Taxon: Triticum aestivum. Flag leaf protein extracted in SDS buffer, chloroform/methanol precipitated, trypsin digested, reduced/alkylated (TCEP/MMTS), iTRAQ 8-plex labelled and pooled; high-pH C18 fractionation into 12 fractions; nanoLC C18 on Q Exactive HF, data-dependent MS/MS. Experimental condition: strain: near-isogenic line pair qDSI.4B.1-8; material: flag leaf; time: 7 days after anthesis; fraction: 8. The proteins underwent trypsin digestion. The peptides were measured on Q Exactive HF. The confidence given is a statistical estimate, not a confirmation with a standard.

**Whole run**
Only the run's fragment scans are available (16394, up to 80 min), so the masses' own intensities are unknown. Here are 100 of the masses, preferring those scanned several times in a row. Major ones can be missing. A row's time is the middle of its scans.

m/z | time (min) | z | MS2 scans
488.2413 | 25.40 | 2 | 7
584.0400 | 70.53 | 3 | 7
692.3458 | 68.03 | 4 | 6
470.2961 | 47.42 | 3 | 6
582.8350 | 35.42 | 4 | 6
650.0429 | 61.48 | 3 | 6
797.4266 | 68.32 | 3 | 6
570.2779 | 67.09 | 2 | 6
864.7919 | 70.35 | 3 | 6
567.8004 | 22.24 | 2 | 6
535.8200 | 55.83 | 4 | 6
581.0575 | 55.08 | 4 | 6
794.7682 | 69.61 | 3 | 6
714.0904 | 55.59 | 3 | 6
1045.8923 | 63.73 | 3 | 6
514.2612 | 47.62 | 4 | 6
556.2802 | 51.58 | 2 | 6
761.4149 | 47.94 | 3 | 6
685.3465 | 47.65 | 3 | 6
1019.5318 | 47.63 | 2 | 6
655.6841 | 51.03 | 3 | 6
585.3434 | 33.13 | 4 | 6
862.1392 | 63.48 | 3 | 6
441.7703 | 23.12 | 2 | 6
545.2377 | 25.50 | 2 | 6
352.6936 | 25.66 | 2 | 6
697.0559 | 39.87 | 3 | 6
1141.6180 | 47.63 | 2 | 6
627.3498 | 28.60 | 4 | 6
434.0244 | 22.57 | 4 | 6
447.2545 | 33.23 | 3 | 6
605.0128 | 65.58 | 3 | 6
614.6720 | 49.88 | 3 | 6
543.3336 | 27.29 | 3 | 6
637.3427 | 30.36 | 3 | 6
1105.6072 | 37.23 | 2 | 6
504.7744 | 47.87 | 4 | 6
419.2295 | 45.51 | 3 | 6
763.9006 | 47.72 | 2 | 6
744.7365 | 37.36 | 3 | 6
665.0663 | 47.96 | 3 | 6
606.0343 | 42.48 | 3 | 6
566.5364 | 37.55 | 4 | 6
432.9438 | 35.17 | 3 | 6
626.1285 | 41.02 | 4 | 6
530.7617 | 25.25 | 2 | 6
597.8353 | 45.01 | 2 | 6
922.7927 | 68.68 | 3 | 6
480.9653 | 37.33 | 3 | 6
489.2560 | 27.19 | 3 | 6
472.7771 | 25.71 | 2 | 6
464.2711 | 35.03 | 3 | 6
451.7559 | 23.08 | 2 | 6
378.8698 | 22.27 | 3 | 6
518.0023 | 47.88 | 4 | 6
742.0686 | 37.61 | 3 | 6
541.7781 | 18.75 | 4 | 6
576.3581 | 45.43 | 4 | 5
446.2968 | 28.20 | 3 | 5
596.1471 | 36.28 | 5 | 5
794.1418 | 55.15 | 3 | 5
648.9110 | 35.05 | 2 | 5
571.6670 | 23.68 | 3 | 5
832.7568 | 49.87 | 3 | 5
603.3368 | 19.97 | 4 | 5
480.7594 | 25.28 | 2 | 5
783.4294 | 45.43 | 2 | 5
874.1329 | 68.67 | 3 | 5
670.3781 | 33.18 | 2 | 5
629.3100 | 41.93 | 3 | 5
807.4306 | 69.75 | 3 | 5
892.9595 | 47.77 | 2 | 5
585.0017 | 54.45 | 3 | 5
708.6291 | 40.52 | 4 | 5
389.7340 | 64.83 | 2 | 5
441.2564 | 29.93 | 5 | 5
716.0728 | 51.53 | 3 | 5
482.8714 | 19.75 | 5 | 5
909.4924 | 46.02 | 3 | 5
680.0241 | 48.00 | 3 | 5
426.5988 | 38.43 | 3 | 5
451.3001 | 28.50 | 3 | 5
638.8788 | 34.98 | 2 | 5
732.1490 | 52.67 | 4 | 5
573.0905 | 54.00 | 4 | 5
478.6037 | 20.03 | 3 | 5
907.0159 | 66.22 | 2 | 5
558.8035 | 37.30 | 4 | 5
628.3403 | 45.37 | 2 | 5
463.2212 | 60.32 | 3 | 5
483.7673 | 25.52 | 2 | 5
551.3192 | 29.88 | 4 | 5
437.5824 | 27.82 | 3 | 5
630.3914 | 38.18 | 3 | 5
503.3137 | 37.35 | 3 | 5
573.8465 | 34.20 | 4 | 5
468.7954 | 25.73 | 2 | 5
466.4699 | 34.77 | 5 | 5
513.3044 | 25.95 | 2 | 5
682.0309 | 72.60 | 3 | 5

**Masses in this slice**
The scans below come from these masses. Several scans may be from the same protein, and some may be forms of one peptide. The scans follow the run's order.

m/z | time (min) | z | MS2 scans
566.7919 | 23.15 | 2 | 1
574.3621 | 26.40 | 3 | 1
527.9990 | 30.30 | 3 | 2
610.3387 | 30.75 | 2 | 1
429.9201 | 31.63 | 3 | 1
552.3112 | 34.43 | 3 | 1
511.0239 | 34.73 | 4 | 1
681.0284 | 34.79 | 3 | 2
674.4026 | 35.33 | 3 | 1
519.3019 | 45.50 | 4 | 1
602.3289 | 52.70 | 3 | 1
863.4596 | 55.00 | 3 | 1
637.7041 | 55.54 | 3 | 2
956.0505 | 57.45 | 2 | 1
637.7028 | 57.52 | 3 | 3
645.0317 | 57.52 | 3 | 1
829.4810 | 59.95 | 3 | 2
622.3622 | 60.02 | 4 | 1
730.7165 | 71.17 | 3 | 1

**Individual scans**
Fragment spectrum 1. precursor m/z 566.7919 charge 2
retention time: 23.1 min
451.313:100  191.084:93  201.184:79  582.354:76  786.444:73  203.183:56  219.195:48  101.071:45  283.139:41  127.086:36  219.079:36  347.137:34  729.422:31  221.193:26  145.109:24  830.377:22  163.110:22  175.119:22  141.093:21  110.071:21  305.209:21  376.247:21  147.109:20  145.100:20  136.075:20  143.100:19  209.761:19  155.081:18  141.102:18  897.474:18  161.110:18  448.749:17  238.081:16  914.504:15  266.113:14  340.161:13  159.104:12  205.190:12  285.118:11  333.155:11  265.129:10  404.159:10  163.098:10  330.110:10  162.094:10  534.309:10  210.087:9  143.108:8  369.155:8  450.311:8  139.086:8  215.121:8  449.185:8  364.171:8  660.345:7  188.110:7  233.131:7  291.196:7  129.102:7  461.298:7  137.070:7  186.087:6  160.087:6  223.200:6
Sequences that fit:
1) M(ox)AQGFMK(itraq8) [0.99]
From: Cold induced protein (LOC123077817, W5D5R6)
Annotated peaks: 451.313: y1, 582.354: y2, 729.422: y3, 786.444: y4, 914.504: y5, 219.079: b2, 347.137: b3, 404.159: b4, 897.474: y5-17, 155.081: b2-64, 283.139: b3-64, 330.110: b3-17, 340.161: b4-64, 191.084: a2, 333.155: int QGF, 101.071: immonium Q, 305.209: tag ion

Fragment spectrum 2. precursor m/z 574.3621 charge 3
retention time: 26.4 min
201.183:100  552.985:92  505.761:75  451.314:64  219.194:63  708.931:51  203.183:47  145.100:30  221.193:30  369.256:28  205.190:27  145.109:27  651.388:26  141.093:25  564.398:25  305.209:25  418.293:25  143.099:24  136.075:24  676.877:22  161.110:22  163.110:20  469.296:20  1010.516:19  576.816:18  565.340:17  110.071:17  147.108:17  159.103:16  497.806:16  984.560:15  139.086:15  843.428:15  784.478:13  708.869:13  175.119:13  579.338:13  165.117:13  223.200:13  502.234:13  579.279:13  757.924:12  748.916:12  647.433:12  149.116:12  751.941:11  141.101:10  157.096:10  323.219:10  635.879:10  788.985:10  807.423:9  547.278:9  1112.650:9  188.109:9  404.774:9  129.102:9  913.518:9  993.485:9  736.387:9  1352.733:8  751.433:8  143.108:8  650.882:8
Sequences that fit:
1) (itraq8)-K(itraq8)AEGYLK(itraq8) [0.99]
From: Cold induced protein (LOC123077817, W5D5R6)
Annotated peaks: 451.314: y1, 564.398: y2, 784.478: y4, 913.518: y5, 984.560: y6, 369.256: b1^2, 404.774: b2^2, 469.296: b3^2, 497.806: b4^2, 579.338: b5^2, 635.879: b6^2, 136.075: immonium Y, 305.209: tag ion

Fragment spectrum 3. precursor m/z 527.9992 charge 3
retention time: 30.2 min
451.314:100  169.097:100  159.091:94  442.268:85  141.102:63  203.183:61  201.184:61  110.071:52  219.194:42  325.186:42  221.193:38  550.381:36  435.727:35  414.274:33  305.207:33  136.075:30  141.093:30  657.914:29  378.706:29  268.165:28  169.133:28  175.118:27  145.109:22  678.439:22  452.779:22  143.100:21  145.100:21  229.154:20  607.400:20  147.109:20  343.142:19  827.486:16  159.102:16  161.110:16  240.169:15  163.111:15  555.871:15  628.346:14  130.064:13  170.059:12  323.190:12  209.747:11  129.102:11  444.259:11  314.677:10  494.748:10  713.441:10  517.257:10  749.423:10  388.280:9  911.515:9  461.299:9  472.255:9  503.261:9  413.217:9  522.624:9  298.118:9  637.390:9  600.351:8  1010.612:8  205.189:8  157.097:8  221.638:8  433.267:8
Sequences that fit: unidentified

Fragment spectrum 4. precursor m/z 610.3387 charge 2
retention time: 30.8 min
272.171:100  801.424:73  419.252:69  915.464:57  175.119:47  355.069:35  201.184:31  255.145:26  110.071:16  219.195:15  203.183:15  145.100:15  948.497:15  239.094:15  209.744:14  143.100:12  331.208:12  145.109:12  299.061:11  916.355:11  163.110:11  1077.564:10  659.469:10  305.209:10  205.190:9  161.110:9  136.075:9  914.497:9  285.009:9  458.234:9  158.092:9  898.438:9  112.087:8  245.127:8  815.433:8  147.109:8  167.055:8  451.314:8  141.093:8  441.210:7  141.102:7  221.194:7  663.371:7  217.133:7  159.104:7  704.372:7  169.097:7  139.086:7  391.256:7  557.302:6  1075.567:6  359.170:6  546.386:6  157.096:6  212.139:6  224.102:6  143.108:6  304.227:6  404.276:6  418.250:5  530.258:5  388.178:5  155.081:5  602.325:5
Sequences that fit:
1) (itraq8)-NPFVGEPR [0.99]
From: DUF6817 domain-containing protein (CFC21_085571, A0A9R1L8K2)
Annotated peaks: 175.119: y1, 272.171: y2, 458.234: y4, 557.302: y5, 704.372: y6, 801.424: y7, 419.252: b1, 663.371: b3, 948.497: b6, 158.092: y1-17, 255.145: y2-17, 441.210: y4-17, 391.256: a1, 157.096: int VG, 217.133: int PF-28, 245.127: int PF, 530.258: int PFVGE, 112.087: immonium R-17

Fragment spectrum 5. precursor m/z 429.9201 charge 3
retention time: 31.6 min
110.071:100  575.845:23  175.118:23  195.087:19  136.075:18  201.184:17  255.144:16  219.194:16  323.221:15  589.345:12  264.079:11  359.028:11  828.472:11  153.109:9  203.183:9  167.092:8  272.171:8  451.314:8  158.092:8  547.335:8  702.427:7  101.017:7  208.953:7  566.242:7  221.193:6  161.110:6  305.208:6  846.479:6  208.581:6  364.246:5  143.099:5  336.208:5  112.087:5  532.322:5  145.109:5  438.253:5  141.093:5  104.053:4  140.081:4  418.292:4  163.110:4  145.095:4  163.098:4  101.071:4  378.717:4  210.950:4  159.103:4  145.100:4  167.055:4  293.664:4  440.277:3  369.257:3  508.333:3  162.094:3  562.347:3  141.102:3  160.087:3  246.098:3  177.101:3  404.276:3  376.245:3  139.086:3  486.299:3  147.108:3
Sequences that fit:
1) (itraq8)-HGSLGFLPR [0.99]
From: Ribosomal protein L3-A2-II (RPL3-A2, A1YE28)
Annotated peaks: 175.118: y1, 272.171: y2, 532.322: y4, 589.345: y5, 702.427: y6, 846.479: y8, 293.664: b3^2, 378.717: b5^2, 158.092: y1-17, 255.144: y2-17, 828.472: y8-18, 110.071: immonium H, 112.087: immonium R-17

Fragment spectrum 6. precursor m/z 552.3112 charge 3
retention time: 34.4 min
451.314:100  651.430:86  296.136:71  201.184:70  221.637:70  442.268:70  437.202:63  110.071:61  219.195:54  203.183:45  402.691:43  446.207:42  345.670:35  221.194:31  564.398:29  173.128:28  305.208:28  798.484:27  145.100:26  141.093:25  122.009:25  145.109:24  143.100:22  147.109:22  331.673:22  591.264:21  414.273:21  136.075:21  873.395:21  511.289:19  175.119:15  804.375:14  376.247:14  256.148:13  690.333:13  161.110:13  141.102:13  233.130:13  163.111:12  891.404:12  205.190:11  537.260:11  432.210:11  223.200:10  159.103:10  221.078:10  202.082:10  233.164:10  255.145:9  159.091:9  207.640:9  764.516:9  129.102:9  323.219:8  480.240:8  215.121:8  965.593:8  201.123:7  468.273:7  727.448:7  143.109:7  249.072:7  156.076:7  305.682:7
Sequences that fit:
1) (itraq8)-HC(mmts)VNSISLK(itraq8) [0.99]
From: Peptide-methionine (R)-S-oxide reductase (LOC123132440, A0A3B5YYT3)
Annotated peaks: 451.314: y1, 564.398: y2, 651.430: y3, 764.516: y4, 965.593: y6, 442.268: b1, 221.637: b1^2, 591.264: b2, 296.136: b2^2, 690.333: b3, 345.670: b3^2, 804.375: b4, 402.691: b4^2, 891.404: b5, 446.207: b5^2, 873.395: b5-18, 437.202: b5-18^2, 537.260: b7-18^2, 414.273: a1, 173.128: int SI-28, 201.123: int SI, 202.082: int NS, 221.078: int C(mmts)V-28, 249.072: int C(mmts)V, 110.071: immonium H, 305.208: tag ion

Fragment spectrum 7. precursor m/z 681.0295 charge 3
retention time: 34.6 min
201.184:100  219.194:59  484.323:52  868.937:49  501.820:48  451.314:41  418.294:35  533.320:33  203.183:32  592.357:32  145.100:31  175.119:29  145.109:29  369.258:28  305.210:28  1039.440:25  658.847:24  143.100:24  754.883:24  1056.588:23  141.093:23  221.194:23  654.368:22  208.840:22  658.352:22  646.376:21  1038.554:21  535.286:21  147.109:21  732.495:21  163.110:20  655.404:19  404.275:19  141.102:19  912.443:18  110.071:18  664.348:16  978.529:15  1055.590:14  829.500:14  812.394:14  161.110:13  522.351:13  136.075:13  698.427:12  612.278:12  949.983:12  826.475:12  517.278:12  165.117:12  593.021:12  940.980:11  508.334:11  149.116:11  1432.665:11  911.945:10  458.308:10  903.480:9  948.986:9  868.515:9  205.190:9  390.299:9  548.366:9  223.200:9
Sequences that fit:
1) (itraq8)-LDC(mmts)NQDNRPLAK(itraq8) [0.99]
From: Thioredoxin F-type, chloroplast,putative, expressed (LOC123071915, D8L9H9)
Annotated peaks: 451.314: y1, 522.351: y2, 732.495: y4, 501.820: y6^2, 754.883: y10^2, 812.394: y11^2, 418.294: b1, 533.320: b2, 1039.440: b6, 390.299: a1, 305.210: tag ion

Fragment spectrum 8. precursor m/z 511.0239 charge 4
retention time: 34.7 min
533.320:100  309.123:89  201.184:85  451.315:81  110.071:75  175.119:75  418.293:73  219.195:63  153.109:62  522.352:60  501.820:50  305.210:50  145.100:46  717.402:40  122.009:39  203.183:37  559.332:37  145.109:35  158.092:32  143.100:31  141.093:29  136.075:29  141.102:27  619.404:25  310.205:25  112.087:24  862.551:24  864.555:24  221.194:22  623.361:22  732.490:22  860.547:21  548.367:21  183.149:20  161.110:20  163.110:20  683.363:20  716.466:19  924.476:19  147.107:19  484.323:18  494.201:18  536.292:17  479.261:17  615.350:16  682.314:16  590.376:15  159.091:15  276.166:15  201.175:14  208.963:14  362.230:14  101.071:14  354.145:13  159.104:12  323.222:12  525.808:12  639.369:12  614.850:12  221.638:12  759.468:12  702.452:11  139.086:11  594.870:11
Same neutral mass as scan 7, in a different charge state and at about the same time. The peaks in common include that scan's b1, b2, y1, y2, y4 and y6^2.
Sequences that fit:
1) (itraq8)-LDC(mmts)NQDNRPLAK(itraq8) [0.99]
From: Thioredoxin F-type, chloroplast,putative, expressed (LOC123071915, D8L9H9)
Annotated peaks: 451.315: y1, 522.352: y2, 732.490: y4, 501.820: y6^2, 559.332: y7^2, 623.361: y8^2, 418.293: b1, 533.320: b2, 682.314: b3, 614.850: y8-17^2, 101.071: immonium Q, 112.087: immonium R-17, 305.210: tag ion, 615.350: y8-17^2+i

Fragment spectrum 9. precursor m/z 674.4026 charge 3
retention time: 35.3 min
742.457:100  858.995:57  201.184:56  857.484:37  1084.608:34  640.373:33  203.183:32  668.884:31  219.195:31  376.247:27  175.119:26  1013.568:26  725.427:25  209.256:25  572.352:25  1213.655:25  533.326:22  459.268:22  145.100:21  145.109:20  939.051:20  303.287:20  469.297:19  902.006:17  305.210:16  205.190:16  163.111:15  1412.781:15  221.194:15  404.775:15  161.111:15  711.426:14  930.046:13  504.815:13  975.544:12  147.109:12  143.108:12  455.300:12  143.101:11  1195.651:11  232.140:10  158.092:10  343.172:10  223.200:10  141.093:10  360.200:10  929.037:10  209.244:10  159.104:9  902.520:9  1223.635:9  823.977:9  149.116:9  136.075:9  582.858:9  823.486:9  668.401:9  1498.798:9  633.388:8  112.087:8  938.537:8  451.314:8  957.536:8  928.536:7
Sequences that fit:
1) (itraq8)-AK(itraq8)EAGVDGIIVQGR [0.99]
From: Uncharacterized protein (LOC123053877, A0A3B5Y1E9)
Annotated peaks: 175.119: y1, 232.140: y2, 360.200: y3, 459.268: y4, 572.352: y5, 742.457: y7, 857.484: y8, 1013.568: y10, 1084.608: y11, 1213.655: y12, 823.486: y13^2, 376.247: b1, 404.775: b2^2, 469.297: b3^2, 504.815: b4^2, 533.326: b5^2, 582.858: b6^2, 640.373: b7^2, 668.884: b8^2, 725.427: b9^2, 158.092: y1-17, 343.172: y3-17, 938.537: y9-18, 1195.651: y12-18, 668.401: precursor-18^3, 633.388: int K(itraq8)EA, 112.087: immonium R-17, 305.210: tag ion

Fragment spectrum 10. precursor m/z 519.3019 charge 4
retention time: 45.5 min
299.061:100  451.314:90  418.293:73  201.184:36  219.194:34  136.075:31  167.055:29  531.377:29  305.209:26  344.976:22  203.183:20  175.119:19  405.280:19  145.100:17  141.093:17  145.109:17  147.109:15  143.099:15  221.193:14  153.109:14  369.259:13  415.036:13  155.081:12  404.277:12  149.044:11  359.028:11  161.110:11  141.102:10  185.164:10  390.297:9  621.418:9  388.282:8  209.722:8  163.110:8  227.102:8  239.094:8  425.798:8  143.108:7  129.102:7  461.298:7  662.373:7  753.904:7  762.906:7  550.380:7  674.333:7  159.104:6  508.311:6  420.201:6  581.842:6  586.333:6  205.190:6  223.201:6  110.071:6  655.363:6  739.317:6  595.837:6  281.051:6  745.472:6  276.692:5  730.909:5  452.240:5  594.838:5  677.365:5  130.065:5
Sequences that fit:
1) (itraq8)-ILVDNRFM(ox)TNVK(itraq8) [0.85]
2) other [0.15]
From: Dihydrolipoyl dehydrogenase (LOC123180603, A0A3B5XW54)
Annotated peaks: 451.314: y1, 550.380: y2, 418.293: b1, 531.377: b2, 745.472: b4, 508.311: b6^2, 581.842: b7^2, 655.363: b8^2, 762.906: b10^2, 753.904: b10-18^2, 390.297: a1, 305.209: tag ion

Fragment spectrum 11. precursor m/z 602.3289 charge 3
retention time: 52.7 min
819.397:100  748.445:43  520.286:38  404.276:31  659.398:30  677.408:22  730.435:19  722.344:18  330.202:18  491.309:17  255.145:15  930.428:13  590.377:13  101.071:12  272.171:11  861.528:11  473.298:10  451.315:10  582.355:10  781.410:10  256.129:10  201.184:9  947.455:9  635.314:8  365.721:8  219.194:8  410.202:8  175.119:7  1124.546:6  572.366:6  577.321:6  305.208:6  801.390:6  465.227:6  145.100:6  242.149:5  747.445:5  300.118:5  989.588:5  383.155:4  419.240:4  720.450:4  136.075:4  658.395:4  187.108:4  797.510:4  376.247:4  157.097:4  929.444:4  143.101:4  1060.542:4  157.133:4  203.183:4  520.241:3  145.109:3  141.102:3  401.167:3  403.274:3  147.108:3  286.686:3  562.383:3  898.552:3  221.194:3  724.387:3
Sequences that fit:
1) (itraq8)-ASGGFGLDDVMK(itraq8) [0.85]
2) other [0.15]
From: Cold induced protein (LOC123077817, W5D5R6)
Annotated peaks: 451.315: y1, 582.355: y2, 376.247: b1, 577.321: b4, 724.387: b5, 781.410: b6, 1124.546: b9, 305.208: tag ion

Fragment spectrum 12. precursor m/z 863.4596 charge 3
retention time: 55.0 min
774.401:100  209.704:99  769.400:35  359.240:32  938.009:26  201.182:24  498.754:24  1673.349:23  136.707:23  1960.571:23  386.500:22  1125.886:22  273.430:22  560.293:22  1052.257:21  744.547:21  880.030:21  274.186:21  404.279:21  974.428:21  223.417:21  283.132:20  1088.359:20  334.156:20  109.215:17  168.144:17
Sequences that fit: unidentified

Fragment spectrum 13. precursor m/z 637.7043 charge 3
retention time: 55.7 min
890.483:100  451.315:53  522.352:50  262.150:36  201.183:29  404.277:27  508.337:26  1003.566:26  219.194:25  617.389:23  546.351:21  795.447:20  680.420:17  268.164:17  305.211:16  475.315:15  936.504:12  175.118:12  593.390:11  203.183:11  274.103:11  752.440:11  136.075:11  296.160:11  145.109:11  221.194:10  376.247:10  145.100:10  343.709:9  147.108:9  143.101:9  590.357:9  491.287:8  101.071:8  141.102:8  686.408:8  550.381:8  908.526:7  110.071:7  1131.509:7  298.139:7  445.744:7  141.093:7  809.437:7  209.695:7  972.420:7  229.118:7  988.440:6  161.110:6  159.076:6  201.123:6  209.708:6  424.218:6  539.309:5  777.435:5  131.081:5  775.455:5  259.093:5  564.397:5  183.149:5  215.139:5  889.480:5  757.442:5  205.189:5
Sequences that fit:
1) (itraq8)-VAAASADILDSAAK(itraq8) [0.99]
From: Cold induced protein (LOC123077817, W5D5R6)
Annotated peaks: 451.315: y1, 522.352: y2, 593.390: y3, 680.420: y4, 795.447: y5, 908.526: y6, 404.277: b1, 475.315: b2, 546.351: b3, 617.389: b4, 775.455: b6, 890.483: b7, 1003.566: b8, 777.435: y5-18, 686.408: b5-18, 757.442: b6-18, 131.081: int AS-28, 159.076: int AS, 201.123: int DI-28, 229.118: int DI, 274.103: int SAD, 305.211: tag ion

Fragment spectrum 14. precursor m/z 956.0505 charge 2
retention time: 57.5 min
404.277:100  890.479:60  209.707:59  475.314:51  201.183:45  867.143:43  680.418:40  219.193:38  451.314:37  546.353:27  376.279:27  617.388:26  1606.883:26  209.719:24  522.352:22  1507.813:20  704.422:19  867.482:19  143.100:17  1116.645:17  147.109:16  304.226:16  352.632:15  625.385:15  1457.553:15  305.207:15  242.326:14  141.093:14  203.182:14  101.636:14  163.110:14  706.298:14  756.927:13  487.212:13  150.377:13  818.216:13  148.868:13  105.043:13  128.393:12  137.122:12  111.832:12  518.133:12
Same neutral mass as scan 13, at another charge, but 2 min later. Recurring here: scan 13's b1, b2, b3, b4, b7, y1, y2 and y4.
Sequences that fit:
1) (itraq8)-VAAASADILDSAAK(itraq8) [0.99]
From: Cold induced protein (LOC123077817, W5D5R6)
Annotated peaks: 451.314: y1, 522.352: y2, 680.418: y4, 1507.813: y13, 404.277: b1, 475.314: b2, 546.353: b3, 617.388: b4, 704.422: b5, 890.479: b7, 1116.645: b9, 376.279: a1

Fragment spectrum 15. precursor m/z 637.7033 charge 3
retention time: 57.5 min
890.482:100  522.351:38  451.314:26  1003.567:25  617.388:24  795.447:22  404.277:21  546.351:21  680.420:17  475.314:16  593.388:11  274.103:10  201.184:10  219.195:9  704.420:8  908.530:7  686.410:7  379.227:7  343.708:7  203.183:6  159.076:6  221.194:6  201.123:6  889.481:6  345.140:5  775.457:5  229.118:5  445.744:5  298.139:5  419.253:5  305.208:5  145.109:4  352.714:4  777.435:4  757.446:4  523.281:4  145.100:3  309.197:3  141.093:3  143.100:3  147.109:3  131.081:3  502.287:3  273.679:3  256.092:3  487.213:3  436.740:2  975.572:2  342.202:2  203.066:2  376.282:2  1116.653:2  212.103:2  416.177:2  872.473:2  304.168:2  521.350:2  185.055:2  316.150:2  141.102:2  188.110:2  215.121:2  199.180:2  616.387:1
Same neutral mass as scan 14, at another charge and at about the same time. Shared peaks include that scan's b3, b4, b5, b7, b9, y1, y2 and y4.
Sequences that fit:
1) (itraq8)-VAAASADILDSAAK(itraq8) [0.99]
From: Cold induced protein (LOC123077817, W5D5R6)
Annotated peaks: 451.314: y1, 522.351: y2, 593.388: y3, 680.420: y4, 795.447: y5, 908.530: y6, 404.277: b1, 475.314: b2, 546.351: b3, 617.388: b4, 704.420: b5, 775.457: b6, 890.482: b7, 1003.567: b8, 1116.653: b9, 777.435: y5-18, 686.410: b5-18, 757.446: b6-18, 872.473: b7-18, 376.282: a1, 975.572: a8, 131.081: int AS-28, 159.076: int AS, 185.055: int DS-18, 201.123: int DI-28, 203.066: int DS, 229.118: int DI, 256.092: int SAD-18, 274.103: int SAD, 298.139: int LDS-18, 316.150: int LDS, 342.202: int DIL, 345.140: int ASAD, 305.208: tag ion

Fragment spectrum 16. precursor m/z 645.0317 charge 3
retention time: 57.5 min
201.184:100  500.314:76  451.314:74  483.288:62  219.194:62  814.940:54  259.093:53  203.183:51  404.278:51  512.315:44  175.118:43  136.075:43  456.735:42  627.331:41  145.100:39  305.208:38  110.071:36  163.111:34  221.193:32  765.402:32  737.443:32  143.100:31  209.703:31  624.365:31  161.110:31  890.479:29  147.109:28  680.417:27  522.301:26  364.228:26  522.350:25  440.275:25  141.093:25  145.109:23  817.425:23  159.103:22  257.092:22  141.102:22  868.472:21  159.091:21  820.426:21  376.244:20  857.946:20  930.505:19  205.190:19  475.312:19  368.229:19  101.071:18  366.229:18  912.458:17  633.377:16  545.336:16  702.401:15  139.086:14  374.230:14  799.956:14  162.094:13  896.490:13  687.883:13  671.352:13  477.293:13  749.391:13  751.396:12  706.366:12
Relative to scan 13, this peptide measures about 21.98 Da heavier. Recurring here: scan 13's b1, b2, b7, y1, y2 and y4. Shifted by that mass: scan 13's y5 to 817.425, y6 to 930.505.
Sequences that fit:
1) (itraq8)-VAAASADILDSAAK(itraq8) and a sodium ion in place of a proton (+21.982 Da), position not fixed by the fragments [0.90]
From: Cold induced protein (LOC123077817, W5D5R6)
Annotated peaks: 451.314: y1, 522.350: y2, 680.417: y4, 817.425: y5, 930.505: y6, 522.301: y7^2, 765.402: y13^2, 404.278: b1, 475.312: b2, 890.479: b7, 305.208: tag ion

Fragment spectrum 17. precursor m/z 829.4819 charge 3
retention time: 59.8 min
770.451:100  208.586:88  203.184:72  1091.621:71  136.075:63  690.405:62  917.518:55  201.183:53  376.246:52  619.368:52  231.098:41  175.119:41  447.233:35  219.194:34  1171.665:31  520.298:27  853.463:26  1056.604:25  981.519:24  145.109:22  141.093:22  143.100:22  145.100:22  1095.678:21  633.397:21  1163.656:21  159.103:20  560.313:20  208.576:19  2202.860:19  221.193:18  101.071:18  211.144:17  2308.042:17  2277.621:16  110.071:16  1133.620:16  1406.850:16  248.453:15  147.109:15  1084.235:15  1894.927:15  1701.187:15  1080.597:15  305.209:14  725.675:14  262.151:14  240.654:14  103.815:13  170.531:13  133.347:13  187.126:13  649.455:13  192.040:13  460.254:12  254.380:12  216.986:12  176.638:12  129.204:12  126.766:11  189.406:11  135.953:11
Sequences that fit:
1) (itraq8)-ASGVAYQVGK(itraq8)FPLLANSR [0.99]
From: Dihydrolipoyl dehydrogenase (LOC123180603, A0A3B5XW54)
Annotated peaks: 175.119: y1, 262.151: y2, 447.233: y4, 560.313: y5, 770.451: y7, 917.518: y8, 1406.850: y10, 376.246: b1, 520.298: b3, 619.368: b4, 690.405: b5, 853.463: b6, 981.519: b7, 1080.597: b8, 101.071: immonium Q, 136.075: immonium Y, 305.209: tag ion

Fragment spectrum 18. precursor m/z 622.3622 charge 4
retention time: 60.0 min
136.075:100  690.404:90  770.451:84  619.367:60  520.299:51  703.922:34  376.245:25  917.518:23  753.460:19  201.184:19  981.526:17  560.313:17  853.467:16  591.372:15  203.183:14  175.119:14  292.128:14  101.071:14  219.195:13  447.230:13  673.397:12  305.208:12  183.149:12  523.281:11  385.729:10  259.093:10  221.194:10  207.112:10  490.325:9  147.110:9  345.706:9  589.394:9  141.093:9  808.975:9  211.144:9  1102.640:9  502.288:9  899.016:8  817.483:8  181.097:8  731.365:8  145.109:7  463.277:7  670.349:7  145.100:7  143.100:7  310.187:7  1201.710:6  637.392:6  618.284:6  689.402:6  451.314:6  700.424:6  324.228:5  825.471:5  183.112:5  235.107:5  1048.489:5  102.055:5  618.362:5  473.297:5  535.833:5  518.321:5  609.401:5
Same neutral mass as scan 17, in a different charge state and at about the same time. Recurring here: that scan's b5, b6, b7, y1, y4, y5, y7 and y8.
Sequences that fit:
1) (itraq8)-ASGVAYQVGK(itraq8)FPLLANSR [0.99]
From: Dihydrolipoyl dehydrogenase (LOC123180603, A0A3B5XW54)
Annotated peaks: 175.119: y1, 447.230: y4, 560.313: y5, 673.397: y6, 770.451: y7, 385.729: y7^2, 917.518: y8, 703.922: y10^2, 753.460: y11^2, 817.483: y12^2, 899.016: y13^2, 376.245: b1, 463.277: b2, 520.299: b3, 619.367: b4, 690.404: b5, 853.467: b6, 981.526: b7, 808.975: y12-17^2, 502.288: b3-18, 591.372: a4, 825.471: a6, 183.149: int PL-28, 207.112: int AY-28, 211.144: int PL, 235.107: int AY, 292.128: int YQ, 324.228: int PLL, 490.325: int GK(itraq8), 589.394: int VGK(itraq8), 637.392: int GK(itraq8)F, 101.071: immonium Q, 136.075: immonium Y

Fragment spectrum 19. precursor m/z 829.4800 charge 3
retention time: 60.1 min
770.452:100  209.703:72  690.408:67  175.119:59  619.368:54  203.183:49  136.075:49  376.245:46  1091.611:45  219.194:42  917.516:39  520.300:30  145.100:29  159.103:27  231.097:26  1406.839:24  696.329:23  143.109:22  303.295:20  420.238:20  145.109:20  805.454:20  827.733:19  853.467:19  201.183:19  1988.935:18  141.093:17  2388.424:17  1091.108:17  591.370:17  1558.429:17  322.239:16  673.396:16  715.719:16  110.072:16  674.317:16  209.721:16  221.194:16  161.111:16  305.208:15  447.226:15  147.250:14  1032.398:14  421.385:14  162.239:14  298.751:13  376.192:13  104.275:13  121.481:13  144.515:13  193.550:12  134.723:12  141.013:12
Same neutral mass as scan 18, in a different charge state and at about the same time. The peaks in common include that scan's b4, b5, b6, y1, y4, y6, y7 and y8.
Sequences that fit:
1) (itraq8)-ASGVAYQVGK(itraq8)FPLLANSR [0.99]
From: Dihydrolipoyl dehydrogenase (LOC123180603, A0A3B5XW54)
Annotated peaks: 175.119: y1, 376.192: y3, 447.226: y4, 673.396: y6, 770.452: y7, 917.516: y8, 1406.839: y10, 376.245: b1, 520.300: b3, 619.368: b4, 690.408: b5, 853.467: b6, 591.370: a4, 136.075: immonium Y

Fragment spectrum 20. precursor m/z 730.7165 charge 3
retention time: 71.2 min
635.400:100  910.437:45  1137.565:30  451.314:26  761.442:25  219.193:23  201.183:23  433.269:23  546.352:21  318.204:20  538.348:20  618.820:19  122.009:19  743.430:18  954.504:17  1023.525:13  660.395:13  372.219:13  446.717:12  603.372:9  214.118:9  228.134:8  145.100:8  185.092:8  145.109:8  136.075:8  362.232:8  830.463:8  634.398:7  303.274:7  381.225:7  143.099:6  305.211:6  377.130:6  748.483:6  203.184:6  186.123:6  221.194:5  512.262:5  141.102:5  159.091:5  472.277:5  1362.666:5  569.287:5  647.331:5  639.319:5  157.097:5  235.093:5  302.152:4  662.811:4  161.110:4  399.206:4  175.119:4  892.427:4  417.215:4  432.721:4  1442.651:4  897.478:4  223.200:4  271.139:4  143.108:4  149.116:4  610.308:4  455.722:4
Sequences that fit:
1) (itraq8)-GALGGTC(mmts)LNVGC(mmts)IPSK(itraq8) [0.99]
From: Dihydrolipoyl dehydrogenase (LOC123180603, A0A3B5XW54)
Annotated peaks: 451.314: y1, 538.348: y2, 635.400: y3, 318.204: y3^2, 748.483: y4, 897.478: y5, 954.504: y6, 610.308: y15^3, 362.232: b1, 433.269: b2, 546.352: b3, 603.372: b4, 660.395: b5, 761.442: b6, 910.437: b7, 1023.525: b8, 1137.565: b9, 1442.651: b12, 743.430: b6-18, 892.427: b7-18, 157.097: int VG, 185.092: int PS, 186.123: int NV-28, 214.118: int NV, 228.134: int LN, 271.139: int NVG, 377.130: int C(mmts)LN, 305.211: tag ion

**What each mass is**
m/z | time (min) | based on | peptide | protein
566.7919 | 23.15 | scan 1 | M(ox)AQGFMK(itraq8) | Cold induced protein (W5D5R6)
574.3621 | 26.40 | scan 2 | (itraq8)-K(itraq8)AEGYLK(itraq8) | Cold induced protein (W5D5R6)
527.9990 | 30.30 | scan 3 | unknown | -
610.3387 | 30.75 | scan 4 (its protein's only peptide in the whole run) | (itraq8)-NPFVGEPR | DUF6817 domain-containing protein (A0A9R1L8K2) (rests on one peptide)
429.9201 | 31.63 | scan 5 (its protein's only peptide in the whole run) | (itraq8)-HGSLGFLPR | RPL3-A2 (rests on one peptide)
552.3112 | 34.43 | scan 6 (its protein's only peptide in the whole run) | (itraq8)-HC(mmts)VNSISLK(itraq8) | Peptide-methionine (R)-S-oxide reductase (A0A3B5YYT3) (rests on one peptide)
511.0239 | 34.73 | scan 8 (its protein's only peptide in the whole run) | (itraq8)-LDC(mmts)NQDNRPLAK(itraq8) | Thioredoxin F-type, chloroplast,putative, expressed (D8L9H9) (rests on one peptide)
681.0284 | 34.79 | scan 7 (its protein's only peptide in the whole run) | (itraq8)-LDC(mmts)NQDNRPLAK(itraq8) | Thioredoxin F-type, chloroplast,putative, expressed (D8L9H9) (rests on one peptide)
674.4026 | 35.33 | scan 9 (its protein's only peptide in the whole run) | (itraq8)-AK(itraq8)EAGVDGIIVQGR | Uncharacterized protein (A0A3B5Y1E9) (rests on one peptide)
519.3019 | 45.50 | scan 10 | (itraq8)-ILVDNRFM(ox)TNVK(itraq8) | Dihydrolipoyl dehydrogenase (A0A3B5XW54)
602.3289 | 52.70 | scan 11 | (itraq8)-ASGGFGLDDVMK(itraq8) | Cold induced protein (W5D5R6)
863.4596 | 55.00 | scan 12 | unknown | -
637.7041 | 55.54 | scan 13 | (itraq8)-VAAASADILDSAAK(itraq8) | Cold induced protein (W5D5R6)
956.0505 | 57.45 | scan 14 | (itraq8)-VAAASADILDSAAK(itraq8) | Cold induced protein (W5D5R6)
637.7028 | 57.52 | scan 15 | (itraq8)-VAAASADILDSAAK(itraq8) | Cold induced protein (W5D5R6)
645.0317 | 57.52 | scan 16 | (itraq8)-VAAASADILDSAAK(itraq8) with a sodium ion in place of a proton (+21.982 Da) (unlocalised) | Cold induced protein (W5D5R6)
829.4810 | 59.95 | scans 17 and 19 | (itraq8)-ASGVAYQVGK(itraq8)FPLLANSR | Dihydrolipoyl dehydrogenase (A0A3B5XW54)
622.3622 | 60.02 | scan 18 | (itraq8)-ASGVAYQVGK(itraq8)FPLLANSR | Dihydrolipoyl dehydrogenase (A0A3B5XW54)
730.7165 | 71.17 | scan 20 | (itraq8)-GALGGTC(mmts)LNVGC(mmts)IPSK(itraq8) | Dihydrolipoyl dehydrogenase (A0A3B5XW54)

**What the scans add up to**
- Scans 1, 2, 11, 13, 14, 15 and 16: 4 peptides of Cold induced protein (LOC123077817, W5D5R6). These scans cover residues 39-52, 67-73, 115-126 and 152-158 of its 158 residues.
- Scans 10, 17, 18, 19 and 20: 3 peptides of Dihydrolipoyl dehydrogenase (LOC123180603, A0A3B5XW54). These scans cover residues 71-86, 331-342 and 405-422 of its 502 residues.